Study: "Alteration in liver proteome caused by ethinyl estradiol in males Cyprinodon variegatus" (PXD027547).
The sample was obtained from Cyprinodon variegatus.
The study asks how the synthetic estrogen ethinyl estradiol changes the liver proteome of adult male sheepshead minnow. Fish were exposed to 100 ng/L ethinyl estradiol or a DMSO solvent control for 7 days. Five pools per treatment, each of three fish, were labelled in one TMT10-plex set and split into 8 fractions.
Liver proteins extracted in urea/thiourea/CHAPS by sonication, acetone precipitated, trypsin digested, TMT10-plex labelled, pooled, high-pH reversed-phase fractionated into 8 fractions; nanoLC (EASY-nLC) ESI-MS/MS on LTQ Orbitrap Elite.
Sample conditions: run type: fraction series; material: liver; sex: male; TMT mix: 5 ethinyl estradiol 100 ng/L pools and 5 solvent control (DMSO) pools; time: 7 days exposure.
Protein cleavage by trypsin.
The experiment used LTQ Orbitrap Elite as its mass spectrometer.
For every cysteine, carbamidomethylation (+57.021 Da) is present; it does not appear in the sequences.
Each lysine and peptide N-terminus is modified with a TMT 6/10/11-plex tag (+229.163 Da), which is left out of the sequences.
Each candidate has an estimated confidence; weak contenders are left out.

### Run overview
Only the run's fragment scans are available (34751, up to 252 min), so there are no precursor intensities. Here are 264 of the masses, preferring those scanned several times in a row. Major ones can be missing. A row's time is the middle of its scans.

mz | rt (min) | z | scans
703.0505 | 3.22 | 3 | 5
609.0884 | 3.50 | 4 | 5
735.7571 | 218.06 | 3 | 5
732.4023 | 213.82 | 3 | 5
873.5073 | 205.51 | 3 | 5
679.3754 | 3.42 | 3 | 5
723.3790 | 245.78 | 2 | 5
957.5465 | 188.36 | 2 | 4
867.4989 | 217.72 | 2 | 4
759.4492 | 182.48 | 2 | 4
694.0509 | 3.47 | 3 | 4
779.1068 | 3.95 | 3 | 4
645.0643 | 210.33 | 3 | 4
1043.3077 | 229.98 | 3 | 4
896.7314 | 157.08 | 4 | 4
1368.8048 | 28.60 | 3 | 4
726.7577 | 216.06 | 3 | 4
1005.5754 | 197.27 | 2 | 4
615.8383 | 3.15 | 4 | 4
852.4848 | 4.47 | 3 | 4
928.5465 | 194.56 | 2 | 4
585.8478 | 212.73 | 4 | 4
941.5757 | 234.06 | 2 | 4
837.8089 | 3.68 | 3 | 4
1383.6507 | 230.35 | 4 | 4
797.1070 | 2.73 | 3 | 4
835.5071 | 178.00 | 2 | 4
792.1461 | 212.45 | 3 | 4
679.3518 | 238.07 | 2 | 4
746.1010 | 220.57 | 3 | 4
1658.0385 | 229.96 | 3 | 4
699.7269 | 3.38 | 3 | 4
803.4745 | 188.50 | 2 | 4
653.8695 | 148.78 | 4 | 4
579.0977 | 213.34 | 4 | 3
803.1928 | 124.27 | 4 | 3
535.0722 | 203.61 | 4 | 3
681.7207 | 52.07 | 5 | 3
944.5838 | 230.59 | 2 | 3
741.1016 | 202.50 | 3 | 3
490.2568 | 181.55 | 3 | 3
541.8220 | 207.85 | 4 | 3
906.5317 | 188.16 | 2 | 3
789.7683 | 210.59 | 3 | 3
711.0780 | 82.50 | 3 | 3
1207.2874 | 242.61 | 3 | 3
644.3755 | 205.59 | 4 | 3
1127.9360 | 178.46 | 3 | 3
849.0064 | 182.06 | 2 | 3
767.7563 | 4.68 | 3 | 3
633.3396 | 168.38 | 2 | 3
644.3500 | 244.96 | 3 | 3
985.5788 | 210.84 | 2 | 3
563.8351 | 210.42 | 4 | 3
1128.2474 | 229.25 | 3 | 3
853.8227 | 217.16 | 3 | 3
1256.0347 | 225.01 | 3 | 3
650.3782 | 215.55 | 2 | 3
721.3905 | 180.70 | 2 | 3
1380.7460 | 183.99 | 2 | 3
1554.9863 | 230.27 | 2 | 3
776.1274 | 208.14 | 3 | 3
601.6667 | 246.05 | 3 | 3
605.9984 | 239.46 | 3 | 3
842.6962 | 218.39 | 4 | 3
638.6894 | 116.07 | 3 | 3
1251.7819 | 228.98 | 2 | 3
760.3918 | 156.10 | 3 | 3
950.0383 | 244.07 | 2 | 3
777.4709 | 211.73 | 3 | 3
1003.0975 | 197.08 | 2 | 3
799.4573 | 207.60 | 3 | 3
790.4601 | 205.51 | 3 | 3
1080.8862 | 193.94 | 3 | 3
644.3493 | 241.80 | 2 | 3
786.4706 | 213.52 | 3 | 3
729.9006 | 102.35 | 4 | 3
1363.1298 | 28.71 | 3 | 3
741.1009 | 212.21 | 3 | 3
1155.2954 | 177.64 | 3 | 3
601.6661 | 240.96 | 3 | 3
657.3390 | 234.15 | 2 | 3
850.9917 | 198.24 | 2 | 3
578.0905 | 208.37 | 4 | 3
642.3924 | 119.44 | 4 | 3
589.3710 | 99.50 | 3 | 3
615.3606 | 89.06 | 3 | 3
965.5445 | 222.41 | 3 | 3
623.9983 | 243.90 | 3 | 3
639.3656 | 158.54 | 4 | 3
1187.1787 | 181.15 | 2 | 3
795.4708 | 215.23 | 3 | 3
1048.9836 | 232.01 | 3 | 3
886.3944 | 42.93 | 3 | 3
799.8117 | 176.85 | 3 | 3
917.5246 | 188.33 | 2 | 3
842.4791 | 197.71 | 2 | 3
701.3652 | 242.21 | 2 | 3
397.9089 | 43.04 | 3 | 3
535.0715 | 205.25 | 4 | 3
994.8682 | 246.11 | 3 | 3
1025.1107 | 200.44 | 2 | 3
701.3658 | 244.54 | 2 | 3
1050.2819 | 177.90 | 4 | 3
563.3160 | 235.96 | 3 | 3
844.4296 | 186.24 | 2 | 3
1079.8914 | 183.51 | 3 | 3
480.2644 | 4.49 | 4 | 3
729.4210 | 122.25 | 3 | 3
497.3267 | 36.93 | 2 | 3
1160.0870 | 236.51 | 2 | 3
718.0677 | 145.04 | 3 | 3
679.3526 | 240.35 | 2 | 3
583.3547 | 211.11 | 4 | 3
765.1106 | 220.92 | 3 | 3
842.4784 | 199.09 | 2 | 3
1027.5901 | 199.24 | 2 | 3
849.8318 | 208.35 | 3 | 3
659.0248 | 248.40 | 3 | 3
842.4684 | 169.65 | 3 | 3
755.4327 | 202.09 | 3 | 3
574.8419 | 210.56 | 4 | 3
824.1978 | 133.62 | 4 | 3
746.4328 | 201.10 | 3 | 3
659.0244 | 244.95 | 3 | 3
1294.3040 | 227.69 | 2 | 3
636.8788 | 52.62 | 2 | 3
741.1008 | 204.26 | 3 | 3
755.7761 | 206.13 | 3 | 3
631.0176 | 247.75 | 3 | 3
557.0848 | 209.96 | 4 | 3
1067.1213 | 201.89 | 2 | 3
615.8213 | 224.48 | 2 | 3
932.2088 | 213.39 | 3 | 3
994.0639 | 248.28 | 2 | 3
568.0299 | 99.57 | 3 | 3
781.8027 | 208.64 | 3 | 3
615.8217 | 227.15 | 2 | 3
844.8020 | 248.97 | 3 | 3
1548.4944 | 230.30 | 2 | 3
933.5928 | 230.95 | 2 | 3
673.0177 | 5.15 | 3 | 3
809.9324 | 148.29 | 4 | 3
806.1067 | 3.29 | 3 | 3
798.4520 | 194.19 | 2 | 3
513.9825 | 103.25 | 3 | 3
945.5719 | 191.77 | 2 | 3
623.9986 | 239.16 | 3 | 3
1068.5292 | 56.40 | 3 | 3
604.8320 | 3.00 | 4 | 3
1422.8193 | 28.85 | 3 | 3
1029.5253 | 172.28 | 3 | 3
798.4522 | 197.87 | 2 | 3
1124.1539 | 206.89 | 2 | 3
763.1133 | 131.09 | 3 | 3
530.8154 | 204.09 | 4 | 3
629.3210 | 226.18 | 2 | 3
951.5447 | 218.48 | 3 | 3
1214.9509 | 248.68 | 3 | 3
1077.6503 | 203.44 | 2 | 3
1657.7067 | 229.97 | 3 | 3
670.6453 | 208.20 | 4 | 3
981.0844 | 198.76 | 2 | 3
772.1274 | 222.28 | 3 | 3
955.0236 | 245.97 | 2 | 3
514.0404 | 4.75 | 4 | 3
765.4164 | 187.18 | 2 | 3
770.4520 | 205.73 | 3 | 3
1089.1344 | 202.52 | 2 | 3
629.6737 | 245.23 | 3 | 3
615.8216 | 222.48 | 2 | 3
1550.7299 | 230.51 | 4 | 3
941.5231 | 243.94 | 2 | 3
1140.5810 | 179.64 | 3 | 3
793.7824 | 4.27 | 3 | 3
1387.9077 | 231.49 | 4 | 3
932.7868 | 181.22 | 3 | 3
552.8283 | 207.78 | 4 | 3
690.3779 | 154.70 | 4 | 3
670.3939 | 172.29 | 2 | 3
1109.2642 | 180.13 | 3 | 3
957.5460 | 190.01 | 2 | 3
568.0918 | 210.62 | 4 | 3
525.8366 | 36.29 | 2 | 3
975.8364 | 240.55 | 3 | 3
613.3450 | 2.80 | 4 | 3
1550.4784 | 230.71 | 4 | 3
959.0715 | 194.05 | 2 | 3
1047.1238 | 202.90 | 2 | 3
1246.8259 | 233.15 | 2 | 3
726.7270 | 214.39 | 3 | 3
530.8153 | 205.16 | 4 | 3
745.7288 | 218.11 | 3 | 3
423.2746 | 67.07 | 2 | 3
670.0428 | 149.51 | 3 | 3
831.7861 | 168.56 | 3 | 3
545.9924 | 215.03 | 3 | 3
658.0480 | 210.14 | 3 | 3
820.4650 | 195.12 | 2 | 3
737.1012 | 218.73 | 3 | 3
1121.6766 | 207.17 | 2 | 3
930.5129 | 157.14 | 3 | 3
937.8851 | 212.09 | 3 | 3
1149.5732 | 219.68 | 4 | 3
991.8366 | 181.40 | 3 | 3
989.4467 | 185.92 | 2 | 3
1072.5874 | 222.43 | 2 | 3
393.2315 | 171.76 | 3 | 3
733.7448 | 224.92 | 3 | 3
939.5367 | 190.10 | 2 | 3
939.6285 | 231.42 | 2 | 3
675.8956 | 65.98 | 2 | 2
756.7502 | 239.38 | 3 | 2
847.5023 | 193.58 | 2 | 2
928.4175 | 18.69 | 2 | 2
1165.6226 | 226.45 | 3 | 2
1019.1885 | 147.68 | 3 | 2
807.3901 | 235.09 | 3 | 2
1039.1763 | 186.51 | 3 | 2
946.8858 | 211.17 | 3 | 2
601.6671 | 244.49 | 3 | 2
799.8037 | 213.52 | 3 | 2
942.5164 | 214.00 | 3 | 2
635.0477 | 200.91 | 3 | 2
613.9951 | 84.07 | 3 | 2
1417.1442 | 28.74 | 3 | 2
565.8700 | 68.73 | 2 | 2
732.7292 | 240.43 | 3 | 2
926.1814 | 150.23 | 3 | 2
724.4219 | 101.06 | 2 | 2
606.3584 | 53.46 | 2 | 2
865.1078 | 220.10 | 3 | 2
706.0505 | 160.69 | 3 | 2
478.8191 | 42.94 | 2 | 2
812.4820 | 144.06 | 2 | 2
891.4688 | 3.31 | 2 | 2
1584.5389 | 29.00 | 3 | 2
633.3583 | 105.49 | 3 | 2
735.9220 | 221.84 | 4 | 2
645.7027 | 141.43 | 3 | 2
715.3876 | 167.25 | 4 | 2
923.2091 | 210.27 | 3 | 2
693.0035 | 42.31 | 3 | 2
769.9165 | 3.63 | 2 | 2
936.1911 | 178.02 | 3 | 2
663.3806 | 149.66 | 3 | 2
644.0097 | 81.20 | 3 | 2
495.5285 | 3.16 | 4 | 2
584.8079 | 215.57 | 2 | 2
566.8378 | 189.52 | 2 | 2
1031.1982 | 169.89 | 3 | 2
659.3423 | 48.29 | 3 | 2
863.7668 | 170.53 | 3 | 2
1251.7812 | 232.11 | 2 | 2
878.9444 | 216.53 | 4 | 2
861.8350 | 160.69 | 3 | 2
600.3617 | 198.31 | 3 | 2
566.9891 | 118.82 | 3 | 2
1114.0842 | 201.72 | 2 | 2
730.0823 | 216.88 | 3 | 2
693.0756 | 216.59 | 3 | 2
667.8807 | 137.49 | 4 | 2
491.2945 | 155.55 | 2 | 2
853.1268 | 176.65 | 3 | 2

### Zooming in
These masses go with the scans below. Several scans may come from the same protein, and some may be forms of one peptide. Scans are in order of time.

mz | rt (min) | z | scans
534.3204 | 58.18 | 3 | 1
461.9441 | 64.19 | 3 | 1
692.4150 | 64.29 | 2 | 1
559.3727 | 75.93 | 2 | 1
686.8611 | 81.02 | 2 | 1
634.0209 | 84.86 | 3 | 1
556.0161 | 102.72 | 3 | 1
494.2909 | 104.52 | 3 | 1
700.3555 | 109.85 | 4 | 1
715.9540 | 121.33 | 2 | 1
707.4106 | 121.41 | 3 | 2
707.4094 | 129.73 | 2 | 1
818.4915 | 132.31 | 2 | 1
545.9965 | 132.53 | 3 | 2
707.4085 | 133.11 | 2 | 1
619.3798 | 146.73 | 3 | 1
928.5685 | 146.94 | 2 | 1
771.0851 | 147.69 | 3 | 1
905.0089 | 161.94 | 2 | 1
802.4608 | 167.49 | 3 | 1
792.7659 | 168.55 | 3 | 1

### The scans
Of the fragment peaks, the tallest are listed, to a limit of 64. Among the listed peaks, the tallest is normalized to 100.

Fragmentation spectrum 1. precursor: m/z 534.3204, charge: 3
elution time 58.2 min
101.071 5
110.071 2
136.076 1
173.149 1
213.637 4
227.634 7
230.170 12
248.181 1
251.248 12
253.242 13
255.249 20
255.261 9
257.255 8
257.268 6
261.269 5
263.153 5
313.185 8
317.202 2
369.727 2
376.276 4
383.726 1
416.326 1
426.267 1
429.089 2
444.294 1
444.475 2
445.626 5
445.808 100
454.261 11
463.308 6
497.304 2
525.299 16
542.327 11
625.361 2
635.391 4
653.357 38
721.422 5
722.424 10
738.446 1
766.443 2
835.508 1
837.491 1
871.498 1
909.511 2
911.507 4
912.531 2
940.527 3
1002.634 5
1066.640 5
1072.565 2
Peak assignments: y1 (376.276), y2 (463.308), y4 (635.391), y5 (722.424), y6 (835.508), b1 (317.202), b2 (454.261), b2^2 (227.634), b3 (525.299), b3^2 (263.153), b4 (653.357), b5 (766.443), b5^2 (383.726), a2 (426.267), a3 (497.304), a4 (625.361), a5 (738.446), AQI internal (313.185), imm Q (101.071), imm H (110.071), tag ion (230.170)
Best match: SHAQIISTASK
ID confidence: 0.99
From: Dihydropyrimidine dehydrogenase [NADP(+)] (A0A3Q2ED11)

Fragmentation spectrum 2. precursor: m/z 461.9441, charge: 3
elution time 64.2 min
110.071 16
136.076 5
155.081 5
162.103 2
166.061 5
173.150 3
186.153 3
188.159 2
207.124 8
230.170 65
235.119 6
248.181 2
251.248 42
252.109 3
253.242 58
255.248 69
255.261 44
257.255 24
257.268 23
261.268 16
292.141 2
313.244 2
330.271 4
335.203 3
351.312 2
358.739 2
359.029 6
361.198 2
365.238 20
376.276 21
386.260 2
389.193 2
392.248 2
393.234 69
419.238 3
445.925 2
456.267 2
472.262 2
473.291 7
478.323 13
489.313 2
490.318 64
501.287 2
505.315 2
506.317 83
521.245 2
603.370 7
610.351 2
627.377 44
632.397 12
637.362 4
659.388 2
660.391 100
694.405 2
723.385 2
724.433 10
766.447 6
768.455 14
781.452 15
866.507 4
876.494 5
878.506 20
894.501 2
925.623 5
Peak assignments: y1 (376.276), y2 (490.318), y3 (627.377), y4 (724.433), y5 (781.452), y6 (878.506), b1 (393.234), b2 (506.317), b3 (603.370), b4 (660.391), b6 (894.501), y2-17 (473.291), y3-17 (610.351), b6-18 (876.494), a1 (365.238), a2 (478.323), a4 (632.397), a6 (866.507), prec-17^3 (456.267), PG internal (155.081), PH-28 internal (207.124), PH internal (235.119), HN internal (252.109), GPH internal (292.141), PGPH internal (389.193), imm H (110.071), imm Y (136.076), tag ion (230.170)
Best match: YLPGPHNK
ID confidence: 0.99
From: Cytochrome P450, family 2, subfamily N, polypeptide 13 (A0A3Q2GJ50)

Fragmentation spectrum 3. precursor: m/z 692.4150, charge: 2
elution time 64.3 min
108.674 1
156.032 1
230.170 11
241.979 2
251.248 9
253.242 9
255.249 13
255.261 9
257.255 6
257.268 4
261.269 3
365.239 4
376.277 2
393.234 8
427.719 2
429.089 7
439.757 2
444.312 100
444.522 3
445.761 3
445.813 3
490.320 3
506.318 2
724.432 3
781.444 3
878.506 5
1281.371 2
The same neutral mass as scan 2, in a different charge state and at about the same time. Shared peaks include that scan's b1, b2, y1, y2, y4 and y6.
Peak assignments: y1 (376.277), y2 (490.320), y4 (724.432), y6 (878.506), y6^2 (439.757), b1 (393.234), b2 (506.318), a1 (365.239), tag ion (230.170)
Best match: YLPGPHNK
ID confidence: 0.90
From: Cytochrome P450, family 2, subfamily N, polypeptide 13 (A0A3Q2GJ50)

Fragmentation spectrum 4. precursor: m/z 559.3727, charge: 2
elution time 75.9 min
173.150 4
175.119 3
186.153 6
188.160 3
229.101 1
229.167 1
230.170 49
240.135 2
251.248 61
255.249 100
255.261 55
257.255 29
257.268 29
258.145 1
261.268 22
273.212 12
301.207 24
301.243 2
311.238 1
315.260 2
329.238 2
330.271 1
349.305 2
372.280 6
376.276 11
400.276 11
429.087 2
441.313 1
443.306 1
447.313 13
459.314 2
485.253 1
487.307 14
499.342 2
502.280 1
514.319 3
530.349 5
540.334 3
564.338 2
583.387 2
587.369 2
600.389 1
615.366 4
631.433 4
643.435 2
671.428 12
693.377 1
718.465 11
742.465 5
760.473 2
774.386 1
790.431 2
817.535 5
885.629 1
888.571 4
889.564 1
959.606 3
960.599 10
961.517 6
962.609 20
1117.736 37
Peak assignments: y1 (376.276), y2 (447.313), y4 (631.433), y5 (718.465), y6 (817.535), b1 (301.207), b2 (400.276), b3 (487.307), b5 (671.428), b6 (742.465), b4-18 (540.334), a1 (273.212), a2 (372.280), a3 (459.314), a5 (643.435), prec (1117.736), VSA-18 internal (240.135), VSA internal (258.145), tag ion (230.170)
Best match: AVSAIAK
ID confidence: 0.45
Also possible: AVSALAK, probability 0.25
From: Dihydropyrimidine dehydrogenase [NADP(+)] (A0A3Q2ED11), if the peptide is right

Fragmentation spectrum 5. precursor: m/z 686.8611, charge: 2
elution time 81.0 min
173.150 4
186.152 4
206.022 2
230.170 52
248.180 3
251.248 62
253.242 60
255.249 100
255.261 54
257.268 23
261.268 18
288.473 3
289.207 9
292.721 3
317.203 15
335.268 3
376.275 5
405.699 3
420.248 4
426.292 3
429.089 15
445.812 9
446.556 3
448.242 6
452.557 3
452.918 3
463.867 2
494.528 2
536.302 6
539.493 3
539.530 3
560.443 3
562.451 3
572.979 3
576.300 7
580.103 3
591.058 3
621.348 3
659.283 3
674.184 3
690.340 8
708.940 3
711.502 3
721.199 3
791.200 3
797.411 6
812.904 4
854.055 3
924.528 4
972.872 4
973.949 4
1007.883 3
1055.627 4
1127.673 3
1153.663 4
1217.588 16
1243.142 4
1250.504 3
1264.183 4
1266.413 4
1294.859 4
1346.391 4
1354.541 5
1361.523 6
Peak assignments: y1 (376.275), y2 (536.302), y4 (797.411), b1 (317.203), b2 (448.242), b3 (576.300), b4 (690.340), a1 (289.207), a2 (420.248), tag ion (230.170)
Best match: SMQNFCK
ID confidence: 0.80
From: AMP deaminase (A0A3Q2DQ73), if the peptide is right

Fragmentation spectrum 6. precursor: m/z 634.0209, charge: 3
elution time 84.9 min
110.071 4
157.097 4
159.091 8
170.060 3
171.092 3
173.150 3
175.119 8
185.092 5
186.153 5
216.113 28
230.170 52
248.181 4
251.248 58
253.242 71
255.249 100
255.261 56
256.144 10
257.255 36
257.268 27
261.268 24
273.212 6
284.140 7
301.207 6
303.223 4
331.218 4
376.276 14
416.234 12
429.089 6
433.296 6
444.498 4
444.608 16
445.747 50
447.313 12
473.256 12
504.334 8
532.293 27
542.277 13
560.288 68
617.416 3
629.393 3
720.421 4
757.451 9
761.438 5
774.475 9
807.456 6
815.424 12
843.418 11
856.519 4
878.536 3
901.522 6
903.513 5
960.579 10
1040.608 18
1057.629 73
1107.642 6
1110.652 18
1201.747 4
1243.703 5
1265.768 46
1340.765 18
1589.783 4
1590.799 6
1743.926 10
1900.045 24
Peak assignments: y1 (175.119), y5 (774.475), y7 (960.579), y8 (1057.629), y9 (1243.703), y10 (1340.765), b1 (301.207), b2 (416.234), b3 (473.256), b4 (560.288), b6 (843.418), y3-17 (629.393), y5-17 (757.451), y6-17 (856.519), y8-17 (1040.608), b4-18 (542.277), a1 (273.212), a4 (532.293), a6 (815.424), prec (1900.045), imm W (159.091), tag ion (230.170)
Best match: ADGSPWPSVGANKR
ID confidence: 0.99
From: Dihydropyrimidine dehydrogenase [NADP(+)] (A0A3Q2ED11)

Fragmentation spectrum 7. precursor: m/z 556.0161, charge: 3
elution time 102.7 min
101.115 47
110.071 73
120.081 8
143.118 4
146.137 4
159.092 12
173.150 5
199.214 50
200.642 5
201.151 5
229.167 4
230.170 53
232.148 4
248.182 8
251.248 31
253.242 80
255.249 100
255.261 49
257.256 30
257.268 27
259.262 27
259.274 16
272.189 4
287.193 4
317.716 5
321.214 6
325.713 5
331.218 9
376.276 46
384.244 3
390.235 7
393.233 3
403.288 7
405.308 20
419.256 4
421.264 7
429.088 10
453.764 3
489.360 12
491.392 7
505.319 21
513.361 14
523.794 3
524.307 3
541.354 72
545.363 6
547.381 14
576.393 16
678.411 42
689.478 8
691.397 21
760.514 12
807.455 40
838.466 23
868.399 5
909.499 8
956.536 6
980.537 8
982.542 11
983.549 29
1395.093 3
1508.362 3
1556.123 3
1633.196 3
Peak assignments: y1 (376.276), y2 (489.360), y3 (576.393), y4 (689.478), y5 (760.514), b1 (331.218), b3 (541.354), b4 (678.411), b5 (807.455), b6^2 (453.764), a3 (513.361), imm H (110.071), tag ion (230.170)
Best match: TPLHEVALSIK
ID confidence: 0.99
From: RNA helicase (A0A3Q2DYL2)

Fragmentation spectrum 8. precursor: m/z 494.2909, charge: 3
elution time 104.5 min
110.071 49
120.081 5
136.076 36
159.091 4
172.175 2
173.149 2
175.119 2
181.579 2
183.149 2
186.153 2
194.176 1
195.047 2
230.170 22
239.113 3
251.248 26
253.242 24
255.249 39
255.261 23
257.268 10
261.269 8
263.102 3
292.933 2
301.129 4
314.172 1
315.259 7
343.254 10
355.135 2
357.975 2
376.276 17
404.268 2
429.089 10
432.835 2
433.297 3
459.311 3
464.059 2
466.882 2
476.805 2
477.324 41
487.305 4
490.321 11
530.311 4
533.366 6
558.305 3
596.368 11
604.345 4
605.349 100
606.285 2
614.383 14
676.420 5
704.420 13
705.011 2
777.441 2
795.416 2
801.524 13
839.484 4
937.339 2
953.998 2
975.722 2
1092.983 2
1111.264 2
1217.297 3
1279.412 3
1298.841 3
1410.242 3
Peak assignments: y1 (376.276), y2 (477.324), y3 (614.383), y4 (777.441), b1 (343.254), b2 (490.321), b3 (605.349), b4 (704.420), y2-18 (459.311), y3-18 (596.368), a1 (315.259), a4 (676.420), HT internal (239.113), FD internal (263.102), YH internal (301.129), imm H (110.071), imm F (120.081), imm Y (136.076), tag ion (230.170)
Best match: LFDVYHTK
ID confidence: 0.99
From: AMP deaminase (A0A3Q2DQ73)

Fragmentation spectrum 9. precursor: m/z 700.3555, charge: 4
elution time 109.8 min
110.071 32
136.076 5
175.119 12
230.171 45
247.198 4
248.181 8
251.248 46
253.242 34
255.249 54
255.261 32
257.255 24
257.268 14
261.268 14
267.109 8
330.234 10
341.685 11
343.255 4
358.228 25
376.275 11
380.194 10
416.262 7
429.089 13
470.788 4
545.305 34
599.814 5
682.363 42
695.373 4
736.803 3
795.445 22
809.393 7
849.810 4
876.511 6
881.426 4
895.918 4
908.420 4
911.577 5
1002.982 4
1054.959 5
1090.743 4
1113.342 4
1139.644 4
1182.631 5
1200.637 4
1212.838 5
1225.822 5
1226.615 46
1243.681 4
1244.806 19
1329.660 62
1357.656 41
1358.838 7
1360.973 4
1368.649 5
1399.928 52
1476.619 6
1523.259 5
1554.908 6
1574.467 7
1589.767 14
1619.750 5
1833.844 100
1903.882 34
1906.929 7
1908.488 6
Peak assignments: y1 (175.119), y3 (416.262), y4 (545.305), y5 (682.363), y5^2 (341.685), y6 (795.445), b1 (358.228), b9 (1226.615), b10 (1357.656), b12^2 (809.393), b14 (1833.844), y7-18 (876.511), b14-18^2 (908.420), a1 (330.234), a10 (1329.660), IHE internal (380.194), imm H (110.071), imm Y (136.076), tag ion (230.171)
Best match: QPSMADRPNMPYTDAVIHEIQR
ID confidence: 0.90
From: Cytochrome P450, family 2, subfamily N, polypeptide 13 (A0A3Q2GJ50)

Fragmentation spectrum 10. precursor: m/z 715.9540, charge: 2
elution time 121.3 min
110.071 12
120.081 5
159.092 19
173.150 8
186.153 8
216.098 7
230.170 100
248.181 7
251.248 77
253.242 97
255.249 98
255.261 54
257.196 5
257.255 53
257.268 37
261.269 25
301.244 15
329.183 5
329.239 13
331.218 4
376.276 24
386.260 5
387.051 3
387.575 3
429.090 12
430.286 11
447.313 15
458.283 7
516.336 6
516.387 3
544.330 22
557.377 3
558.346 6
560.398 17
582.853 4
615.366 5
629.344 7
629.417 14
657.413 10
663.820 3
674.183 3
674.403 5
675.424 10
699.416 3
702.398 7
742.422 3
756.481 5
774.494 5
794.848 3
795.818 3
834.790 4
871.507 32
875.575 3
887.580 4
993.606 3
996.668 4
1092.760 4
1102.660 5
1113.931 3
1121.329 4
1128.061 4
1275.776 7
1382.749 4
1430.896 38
Peak assignments: y1 (376.276), y2 (447.313), y3 (560.398), y4 (675.424), y5 (774.494), y6 (887.580), y8 (1102.660), b1 (329.239), b2 (430.286), b3 (544.330), b4 (657.413), b5 (756.481), b6 (871.507), a1 (301.244), a3 (516.336), a4 (629.417), prec (1430.896), tag ion (230.170)
Best match: VTNIVDIAK
ID confidence: 0.99
From: Dihydropyrimidine dehydrogenase [NADP(+)] (A0A3Q2ED11)

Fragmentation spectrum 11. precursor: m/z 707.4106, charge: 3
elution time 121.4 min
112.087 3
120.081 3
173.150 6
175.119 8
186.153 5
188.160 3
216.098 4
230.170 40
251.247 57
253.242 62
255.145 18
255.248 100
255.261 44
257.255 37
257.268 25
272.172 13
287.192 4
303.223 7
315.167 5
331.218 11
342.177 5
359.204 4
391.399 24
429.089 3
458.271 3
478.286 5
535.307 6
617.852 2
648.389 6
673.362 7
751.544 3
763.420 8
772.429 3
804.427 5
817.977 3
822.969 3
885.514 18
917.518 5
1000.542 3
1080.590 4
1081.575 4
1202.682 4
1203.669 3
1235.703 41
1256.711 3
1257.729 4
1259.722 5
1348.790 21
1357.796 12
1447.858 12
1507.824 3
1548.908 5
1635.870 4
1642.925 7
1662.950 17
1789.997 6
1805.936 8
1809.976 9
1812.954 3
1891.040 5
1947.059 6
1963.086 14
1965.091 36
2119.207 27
Peak assignments: y1 (175.119), y2 (272.172), y3 (359.204), y4 (458.271), y6 (673.362), y7 (772.429), y8 (885.514), y9 (1000.542), y10 (1357.796), y13 (1642.925), y14 (1789.997), b1 (331.218), b2 (478.286), b3 (535.307), b4 (648.389), b5 (763.420), b7 (1235.703), b8 (1348.790), b9 (1447.858), b10 (1548.908), b11 (1662.950), y2-17 (255.145), y3-17 (342.177), b11-18^2 (822.969), a1 (303.223), VTN internal (315.167), imm R-17 (112.087), imm F (120.081), tag ion (230.170)
Best match: TFGLDKDLVTNVSPR
ID confidence: 0.99
From: Dihydropyrimidine dehydrogenase [NADP(+)] (A0A3Q2ED11)

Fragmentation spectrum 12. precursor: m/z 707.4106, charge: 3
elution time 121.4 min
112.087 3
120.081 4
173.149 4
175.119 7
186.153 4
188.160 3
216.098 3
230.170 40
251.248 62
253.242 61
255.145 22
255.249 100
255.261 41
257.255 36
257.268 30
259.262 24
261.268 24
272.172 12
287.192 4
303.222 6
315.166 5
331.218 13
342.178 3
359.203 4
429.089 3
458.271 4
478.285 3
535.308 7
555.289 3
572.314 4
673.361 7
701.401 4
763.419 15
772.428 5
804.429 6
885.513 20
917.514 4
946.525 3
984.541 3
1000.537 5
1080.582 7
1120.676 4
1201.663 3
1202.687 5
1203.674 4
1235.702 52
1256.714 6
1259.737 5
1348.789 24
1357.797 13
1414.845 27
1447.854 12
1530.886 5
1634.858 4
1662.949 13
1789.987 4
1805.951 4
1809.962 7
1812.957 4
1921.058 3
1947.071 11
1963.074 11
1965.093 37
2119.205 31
The same precursor as scan 11 and at about the same time. The peaks in common include that scan's y3, y4, y6, y7, y8, y9, y10 and y14.
Peak assignments: y1 (175.119), y2 (272.172), y3 (359.203), y4 (458.271), y5 (572.314), y6 (673.361), y7 (772.428), y8 (885.513), y9 (1000.537), y10 (1357.797), y14 (1789.987), b1 (331.218), b2 (478.285), b3 (535.308), b5 (763.419), b6 (1120.676), b7 (1235.702), b8 (1348.789), b9 (1447.854), b11 (1662.949), y2-17 (255.145), y3-17 (342.178), y5-17 (555.289), b10-18 (1530.886), a1 (303.222), prec-18^3 (701.401), VTN internal (315.166), imm R-17 (112.087), imm F (120.081), tag ion (230.170)
Best match: TFGLDKDLVTNVSPR
ID confidence: 0.99
From: Dihydropyrimidine dehydrogenase [NADP(+)] (A0A3Q2ED11)

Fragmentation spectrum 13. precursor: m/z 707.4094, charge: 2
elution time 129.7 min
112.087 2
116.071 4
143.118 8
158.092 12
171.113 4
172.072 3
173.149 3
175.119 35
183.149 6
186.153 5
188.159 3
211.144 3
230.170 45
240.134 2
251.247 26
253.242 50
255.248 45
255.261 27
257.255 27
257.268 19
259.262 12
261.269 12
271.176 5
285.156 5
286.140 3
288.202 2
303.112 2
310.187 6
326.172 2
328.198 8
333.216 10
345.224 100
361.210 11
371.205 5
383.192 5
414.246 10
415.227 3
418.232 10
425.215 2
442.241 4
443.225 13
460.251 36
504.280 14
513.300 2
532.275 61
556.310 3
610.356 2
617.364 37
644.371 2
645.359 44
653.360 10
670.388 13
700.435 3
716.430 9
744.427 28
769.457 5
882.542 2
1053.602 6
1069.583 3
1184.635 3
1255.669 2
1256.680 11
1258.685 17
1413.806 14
Peak assignments: y1 (175.119), y2 (288.202), y3 (345.224), y4 (460.251), y6 (670.388), y7 (769.457), y8 (882.542), y10 (1053.602), b1 (361.210), b2 (418.232), b3 (532.275), b4 (645.359), b5 (744.427), b8 (1069.583), y1-17 (158.092), y2-17 (271.176), y3-17 (328.198), y4-18 (442.241), y4-17 (443.225), y5-17 (556.310), y6-17 (653.360), a1 (333.216), a3 (504.280), a4 (617.364), a5 (716.430), prec (1413.806), GL-28 internal (143.118), GL internal (171.113), GN internal (172.072), PL-28 internal (183.149), PL internal (211.144), GNI internal (285.156), LN[Deamidated]G internal (286.140), PLN[Deamidated] internal (326.172), PLN[Deamidated]G internal (383.192), imm R-17 (112.087), tag ion (230.170)
Best match: MGNIVPLN[Deamidated]GLR
ID confidence: 0.99
From: Cytochrome P450, family 2, subfamily N, polypeptide 13 (A0A3Q2GJ50)

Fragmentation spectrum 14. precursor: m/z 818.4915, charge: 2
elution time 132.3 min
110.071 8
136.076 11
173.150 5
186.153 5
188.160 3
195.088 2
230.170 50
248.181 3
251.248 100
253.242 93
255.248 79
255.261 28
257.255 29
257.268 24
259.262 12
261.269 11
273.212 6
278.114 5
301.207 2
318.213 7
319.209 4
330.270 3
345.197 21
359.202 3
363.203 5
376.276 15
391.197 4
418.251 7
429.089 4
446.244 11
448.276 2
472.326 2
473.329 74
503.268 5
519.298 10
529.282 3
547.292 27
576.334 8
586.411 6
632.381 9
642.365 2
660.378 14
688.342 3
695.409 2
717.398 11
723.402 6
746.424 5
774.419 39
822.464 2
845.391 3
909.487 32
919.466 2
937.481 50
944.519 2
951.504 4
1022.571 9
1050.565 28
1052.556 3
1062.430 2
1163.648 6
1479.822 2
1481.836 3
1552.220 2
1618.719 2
Peak assignments: y1 (376.276), y2 (473.329), y3 (586.411), b1 (345.197), b2 (446.244), b3 (547.292), b4 (660.378), b5 (717.398), b6 (774.419), b7 (937.481), b8 (1050.565), b9 (1163.648), b3-18 (529.282), b4-18 (642.365), b7-18 (919.466), a2 (418.251), a3 (519.298), a4 (632.381), a6 (746.424), a7 (909.487), a8 (1022.571), GGY internal (278.114), LGGY internal (391.197), imm Y (136.076), tag ion (230.170)
Best match: DTTLGGYLIPK
ID confidence: 0.99
From: Cytochrome P450, family 2, subfamily N, polypeptide 13 (A0A3Q2GJ50)

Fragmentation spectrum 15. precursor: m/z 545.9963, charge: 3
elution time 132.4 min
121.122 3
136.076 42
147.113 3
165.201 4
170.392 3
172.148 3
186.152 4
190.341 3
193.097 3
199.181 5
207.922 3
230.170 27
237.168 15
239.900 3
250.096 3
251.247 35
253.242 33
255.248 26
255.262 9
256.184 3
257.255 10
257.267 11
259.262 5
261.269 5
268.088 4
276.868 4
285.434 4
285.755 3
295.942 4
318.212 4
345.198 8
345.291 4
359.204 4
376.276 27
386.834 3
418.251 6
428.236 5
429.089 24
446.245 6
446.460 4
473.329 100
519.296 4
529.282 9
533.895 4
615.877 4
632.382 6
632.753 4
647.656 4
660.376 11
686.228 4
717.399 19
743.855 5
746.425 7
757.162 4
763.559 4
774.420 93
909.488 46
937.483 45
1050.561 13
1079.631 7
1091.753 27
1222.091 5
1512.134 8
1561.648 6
Same neutral mass as scan 14, in a different charge state and at about the same time. The peaks in common include scan 14's b2, b4, b5, b6, b7, b8, y1 and y2.
Peak assignments: y1 (376.276), y2 (473.329), y2^2 (237.168), b1 (345.198), b2 (446.245), b4 (660.376), b5 (717.399), b6 (774.420), b7 (937.483), b8 (1050.561), b2-18 (428.236), b3-18 (529.282), a2 (418.251), a3 (519.296), a4 (632.382), a6 (746.425), a7 (909.488), imm Y (136.076), tag ion (230.170)
Best match: DTTLGGYLIPK
ID confidence: 0.99
From: Cytochrome P450, family 2, subfamily N, polypeptide 13 (A0A3Q2GJ50)

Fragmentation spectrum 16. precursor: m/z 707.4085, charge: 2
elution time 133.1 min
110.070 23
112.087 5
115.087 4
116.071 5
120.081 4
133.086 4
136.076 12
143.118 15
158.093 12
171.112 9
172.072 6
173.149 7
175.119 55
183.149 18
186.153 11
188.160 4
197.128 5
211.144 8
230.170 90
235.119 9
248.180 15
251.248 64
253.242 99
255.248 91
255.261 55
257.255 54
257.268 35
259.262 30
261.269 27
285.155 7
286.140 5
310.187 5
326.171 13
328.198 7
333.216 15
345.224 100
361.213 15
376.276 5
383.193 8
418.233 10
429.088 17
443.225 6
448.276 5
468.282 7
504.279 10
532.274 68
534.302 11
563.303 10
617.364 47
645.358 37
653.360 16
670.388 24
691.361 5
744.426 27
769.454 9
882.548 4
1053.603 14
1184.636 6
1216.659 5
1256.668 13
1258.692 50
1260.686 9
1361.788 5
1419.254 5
The same precursor as scan 13, but 3 min later. Shared peaks include scan 13's b4, b5, y1, y3, y6, y7, y8 and y10.
Peak assignments: y1 (175.119), y3 (345.224), y6 (670.388), y7 (769.454), y8 (882.548), y10 (1053.603), b1 (361.213), b2 (418.233), b3 (532.274), b4 (645.358), b5 (744.426), y1-17 (158.093), y3-17 (328.198), y4-17 (443.225), y6-17 (653.360), a1 (333.216), a3 (504.279), a4 (617.364), GNI internal (285.155), LN[Deamidated]G internal (286.140), PLN[Deamidated] internal (326.171), PLN[Deamidated]G internal (383.193), imm R-17 (112.087), tag ion (230.170)
Best match: MGNIVPLN[Deamidated]GLR
ID confidence: 0.99
From: Cytochrome P450, family 2, subfamily N, polypeptide 13 (A0A3Q2GJ50)

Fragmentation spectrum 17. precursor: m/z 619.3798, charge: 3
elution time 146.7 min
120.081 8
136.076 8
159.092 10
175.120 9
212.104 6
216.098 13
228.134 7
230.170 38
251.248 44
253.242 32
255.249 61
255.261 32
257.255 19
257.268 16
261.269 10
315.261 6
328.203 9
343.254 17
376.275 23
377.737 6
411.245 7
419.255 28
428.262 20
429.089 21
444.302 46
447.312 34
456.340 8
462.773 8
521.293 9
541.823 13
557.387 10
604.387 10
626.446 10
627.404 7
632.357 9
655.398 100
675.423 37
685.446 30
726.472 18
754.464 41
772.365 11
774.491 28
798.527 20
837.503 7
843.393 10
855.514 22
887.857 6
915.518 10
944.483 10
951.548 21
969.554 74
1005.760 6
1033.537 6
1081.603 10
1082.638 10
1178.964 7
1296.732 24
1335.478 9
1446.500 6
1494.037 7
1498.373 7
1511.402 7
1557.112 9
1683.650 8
Against scan 10, the neutral mass is about 425.22 Da heavier. The peaks in common include scan 10's y1, y2, y4 and y5. Moved by the same mass: that scan's b1 to 754.464 (b5 here), b2 to 855.514 (b6 here), b3 to 969.554 (b7 here), b4 to 1082.638 (b8 here), b6 to 1296.732 (b10 here).
Peak assignments: y1 (376.275), y2 (447.312), y4 (675.423), y5 (774.491), b1 (343.254), b2 (444.302), b4 (655.398), b5 (754.464), b6 (855.514), b7 (969.554), b8 (1082.638), b10 (1296.732), b6-18 (837.503), b7-18 (951.548), a1 (315.261), a4 (627.404), a5 (726.472), PN internal (212.104), TN internal (216.098), NI internal (228.134), tag ion (230.170)
Best match: LTPNVTNIVDIAK
ID confidence: 0.99
From: Dihydropyrimidine dehydrogenase [NADP(+)] (A0A3Q2ED11)

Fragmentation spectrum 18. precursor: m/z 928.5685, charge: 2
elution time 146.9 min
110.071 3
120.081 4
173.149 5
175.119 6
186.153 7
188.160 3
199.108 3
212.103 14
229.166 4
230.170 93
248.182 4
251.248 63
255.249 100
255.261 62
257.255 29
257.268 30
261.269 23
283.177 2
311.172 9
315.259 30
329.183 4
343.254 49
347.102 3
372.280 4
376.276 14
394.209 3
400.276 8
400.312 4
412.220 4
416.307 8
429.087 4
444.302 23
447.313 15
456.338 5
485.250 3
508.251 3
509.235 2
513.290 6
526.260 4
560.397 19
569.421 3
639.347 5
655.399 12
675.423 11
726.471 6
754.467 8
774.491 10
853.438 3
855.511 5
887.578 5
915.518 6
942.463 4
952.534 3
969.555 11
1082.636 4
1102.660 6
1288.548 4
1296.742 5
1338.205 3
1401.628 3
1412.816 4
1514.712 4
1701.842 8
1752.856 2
Same neutral mass as scan 17, in a different charge state and at about the same time. Shared peaks include that scan's b6, b7, b8, b10, y1, y2, y4 and y5.
Peak assignments: y1 (376.276), y2 (447.313), y3 (560.397), y4 (675.423), y5 (774.491), y6 (887.578), y8 (1102.660), b1 (343.254), b2 (444.302), b4 (655.399), b5 (754.467), b6 (855.511), b7 (969.555), b8 (1082.636), b10 (1296.742), b7-17 (952.534), a1 (315.259), a2 (416.307), a5 (726.471), PNV internal (311.172), TNI internal (329.183), TPNV internal (412.220), PNVTN internal (526.260), PNVTNI internal (639.347), tag ion (230.170)
Best match: LTPNVTNIVDIAK
ID confidence: 0.99
From: Dihydropyrimidine dehydrogenase [NADP(+)] (A0A3Q2ED11)

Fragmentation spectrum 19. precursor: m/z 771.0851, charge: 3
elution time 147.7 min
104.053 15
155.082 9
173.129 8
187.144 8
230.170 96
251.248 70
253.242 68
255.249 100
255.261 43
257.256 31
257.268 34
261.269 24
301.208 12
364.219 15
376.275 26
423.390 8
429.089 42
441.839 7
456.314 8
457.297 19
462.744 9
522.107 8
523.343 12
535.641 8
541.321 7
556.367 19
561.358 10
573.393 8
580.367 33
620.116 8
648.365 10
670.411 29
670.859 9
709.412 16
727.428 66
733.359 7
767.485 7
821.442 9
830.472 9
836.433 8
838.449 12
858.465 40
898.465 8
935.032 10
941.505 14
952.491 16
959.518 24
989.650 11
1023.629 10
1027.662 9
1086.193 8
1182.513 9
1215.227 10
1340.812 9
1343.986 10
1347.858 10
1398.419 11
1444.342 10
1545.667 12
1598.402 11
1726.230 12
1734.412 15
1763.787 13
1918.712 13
Peak assignments: y1 (376.275), y2 (523.343), y3 (580.367), y4 (709.412), y5 (838.449), y6 (952.491), b3 (457.297), b4 (556.367), b5 (670.411), b6 (727.428), b7 (858.465), b8 (959.518), b8-18 (941.505), a7 (830.472), imm M (104.053), tag ion (230.170)
Best match: GLGVNGMTLSSLNEEGFK
ID confidence: 0.99
From: Dihydropyrimidine dehydrogenase [NADP(+)] (A0A3Q2ED11)

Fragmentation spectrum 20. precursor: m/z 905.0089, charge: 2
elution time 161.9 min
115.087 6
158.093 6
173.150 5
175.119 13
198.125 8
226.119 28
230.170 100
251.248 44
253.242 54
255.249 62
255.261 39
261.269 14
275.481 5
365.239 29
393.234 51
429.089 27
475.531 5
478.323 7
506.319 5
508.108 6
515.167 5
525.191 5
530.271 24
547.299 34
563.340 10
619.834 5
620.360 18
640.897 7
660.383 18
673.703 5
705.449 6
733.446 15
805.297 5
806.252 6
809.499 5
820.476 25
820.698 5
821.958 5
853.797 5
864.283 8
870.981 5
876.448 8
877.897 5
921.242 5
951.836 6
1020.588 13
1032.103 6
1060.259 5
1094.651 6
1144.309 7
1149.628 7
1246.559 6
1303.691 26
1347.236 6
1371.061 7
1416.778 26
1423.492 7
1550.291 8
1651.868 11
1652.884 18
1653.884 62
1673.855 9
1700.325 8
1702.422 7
Peak assignments: y1 (175.119), y4 (547.299), y5 (660.383), y7 (876.448), y12 (1303.691), y13 (1416.778), b1 (393.234), b2 (506.319), b3 (563.340), b4 (620.360), b5 (733.446), b6 (820.476), b8 (1020.588), b9 (1149.628), y1-17 (158.093), y4-17 (530.271), a1 (365.239), a2 (478.323), a5 (705.449), tag ion (230.170)
Best match: YIGGLSLSEIPQFR
ID confidence: 0.99
From: Dihydropyrimidine dehydrogenase [NADP(+)] (A0A3Q2ED11)

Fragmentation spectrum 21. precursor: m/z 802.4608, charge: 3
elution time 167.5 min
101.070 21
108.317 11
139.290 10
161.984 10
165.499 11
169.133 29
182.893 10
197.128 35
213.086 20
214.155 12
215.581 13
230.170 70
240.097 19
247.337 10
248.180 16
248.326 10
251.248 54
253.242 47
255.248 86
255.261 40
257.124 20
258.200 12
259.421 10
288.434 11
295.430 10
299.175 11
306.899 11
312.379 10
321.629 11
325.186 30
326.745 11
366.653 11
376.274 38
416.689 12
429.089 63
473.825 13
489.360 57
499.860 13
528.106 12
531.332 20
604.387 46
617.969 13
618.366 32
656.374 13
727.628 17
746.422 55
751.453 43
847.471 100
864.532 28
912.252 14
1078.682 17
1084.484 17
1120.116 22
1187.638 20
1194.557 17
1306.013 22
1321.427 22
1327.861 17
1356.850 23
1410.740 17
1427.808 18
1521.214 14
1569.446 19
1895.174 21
Peak assignments: y1 (376.274), y2 (489.360), y3 (604.387), y4 (751.453), y5 (864.532), b3 (531.332), b4 (618.366), b5 (746.422), b6 (847.471), PVQ internal (325.186), imm Q (101.070), tag ion (230.170)
Best match: LSTSQTPVQQLELFDLK
ID confidence: 0.98
From: carnitine O-palmitoyltransferase (A0A3Q2DJF4)

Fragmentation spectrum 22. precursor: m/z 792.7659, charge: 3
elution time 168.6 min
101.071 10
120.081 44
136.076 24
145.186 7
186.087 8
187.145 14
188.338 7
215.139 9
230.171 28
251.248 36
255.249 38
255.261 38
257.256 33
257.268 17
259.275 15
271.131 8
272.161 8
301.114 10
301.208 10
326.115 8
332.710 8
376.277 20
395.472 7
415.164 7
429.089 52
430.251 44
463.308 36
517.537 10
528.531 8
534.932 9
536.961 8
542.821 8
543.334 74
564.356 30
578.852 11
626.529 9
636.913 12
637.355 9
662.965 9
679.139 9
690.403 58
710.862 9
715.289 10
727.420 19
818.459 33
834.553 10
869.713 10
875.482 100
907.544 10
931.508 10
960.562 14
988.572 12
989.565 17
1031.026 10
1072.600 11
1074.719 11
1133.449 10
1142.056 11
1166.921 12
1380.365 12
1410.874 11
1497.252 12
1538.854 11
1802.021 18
Peak assignments: y1 (376.277), y2 (463.308), y3 (564.356), y4 (727.420), y6 (931.508), b1 (301.208), b2 (430.251), b3 (543.334), b4 (690.403), b5 (818.459), b6 (875.482), b7 (988.572), QG internal (186.087), LT-28 internal (187.145), LT internal (215.139), GLT internal (272.161), DQG internal (301.114), imm Q (101.071), imm F (120.081), imm Y (136.076), tag ion (230.171)
Best match: AEIFQGLTLDQGFYTSK
ID confidence: 0.99
From: Dihydropyrimidine dehydrogenase [NADP(+)] (A0A3Q2ED11)

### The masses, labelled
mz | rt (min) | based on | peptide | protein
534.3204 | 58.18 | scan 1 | SHAQIISTASK | Dihydropyrimidine dehydrogenase [NADP(+)] (A0A3Q2ED11)
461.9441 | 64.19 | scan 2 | YLPGPHNK | Cytochrome P450, family 2, subfamily N, polypeptide 13 (A0A3Q2GJ50)
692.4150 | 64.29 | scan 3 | YLPGPHNK | Cytochrome P450, family 2, subfamily N, polypeptide 13 (A0A3Q2GJ50)
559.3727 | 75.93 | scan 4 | AVSAIAK (only a guess) | Dihydropyrimidine dehydrogenase [NADP(+)] (A0A3Q2ED11), if the peptide is right
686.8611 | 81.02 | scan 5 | SMQNFCK (uncertain) | AMP deaminase (A0A3Q2DQ73), if the peptide is right
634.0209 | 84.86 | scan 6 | ADGSPWPSVGANKR | Dihydropyrimidine dehydrogenase [NADP(+)] (A0A3Q2ED11)
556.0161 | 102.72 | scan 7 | TPLHEVALSIK | RNA helicase (A0A3Q2DYL2)
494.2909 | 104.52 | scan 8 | LFDVYHTK | AMP deaminase (A0A3Q2DQ73)
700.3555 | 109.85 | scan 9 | QPSMADRPNMPYTDAVIHEIQR | Cytochrome P450, family 2, subfamily N, polypeptide 13 (A0A3Q2GJ50)
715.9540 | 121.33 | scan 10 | VTNIVDIAK | Dihydropyrimidine dehydrogenase [NADP(+)] (A0A3Q2ED11)
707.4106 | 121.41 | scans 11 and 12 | TFGLDKDLVTNVSPR | Dihydropyrimidine dehydrogenase [NADP(+)] (A0A3Q2ED11)
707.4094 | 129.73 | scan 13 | MGNIVPLN[Deamidated]GLR | Cytochrome P450, family 2, subfamily N, polypeptide 13 (A0A3Q2GJ50)
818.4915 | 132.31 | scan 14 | DTTLGGYLIPK | Cytochrome P450, family 2, subfamily N, polypeptide 13 (A0A3Q2GJ50)
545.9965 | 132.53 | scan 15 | DTTLGGYLIPK | Cytochrome P450, family 2, subfamily N, polypeptide 13 (A0A3Q2GJ50)
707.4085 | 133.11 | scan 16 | MGNIVPLN[Deamidated]GLR | Cytochrome P450, family 2, subfamily N, polypeptide 13 (A0A3Q2GJ50)
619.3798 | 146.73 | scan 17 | LTPNVTNIVDIAK | Dihydropyrimidine dehydrogenase [NADP(+)] (A0A3Q2ED11)
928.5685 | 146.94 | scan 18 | LTPNVTNIVDIAK | Dihydropyrimidine dehydrogenase [NADP(+)] (A0A3Q2ED11)
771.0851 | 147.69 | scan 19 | GLGVNGMTLSSLNEEGFK | Dihydropyrimidine dehydrogenase [NADP(+)] (A0A3Q2ED11)
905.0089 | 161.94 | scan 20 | YIGGLSLSEIPQFR | Dihydropyrimidine dehydrogenase [NADP(+)] (A0A3Q2ED11)
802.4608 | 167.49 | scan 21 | LSTSQTPVQQLELFDLK | carnitine O-palmitoyltransferase (A0A3Q2DJF4)
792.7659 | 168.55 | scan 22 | AEIFQGLTLDQGFYTSK | Dihydropyrimidine dehydrogenase [NADP(+)] (A0A3Q2ED11)

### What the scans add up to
- Scans 1, 6, 10, 11, 12, 17, 18, 19, 20 and 22: 8 peptides of Dihydropyrimidine dehydrogenase [NADP(+)] (A0A3Q2ED11). These scans cover residues 24-34, 222-235, 260-277, 291-307, 575-589, 710-722 and 746-759 of its 1022 residues. Scan 4 may belong here too.
- Scans 2, 3, 9, 13, 14, 15 and 16: 4 peptides of Cytochrome P450, family 2, subfamily N, polypeptide 13 (A0A3Q2GJ50). These scans cover residues 235-242, 345-377 and 382-392 of its 497 residues.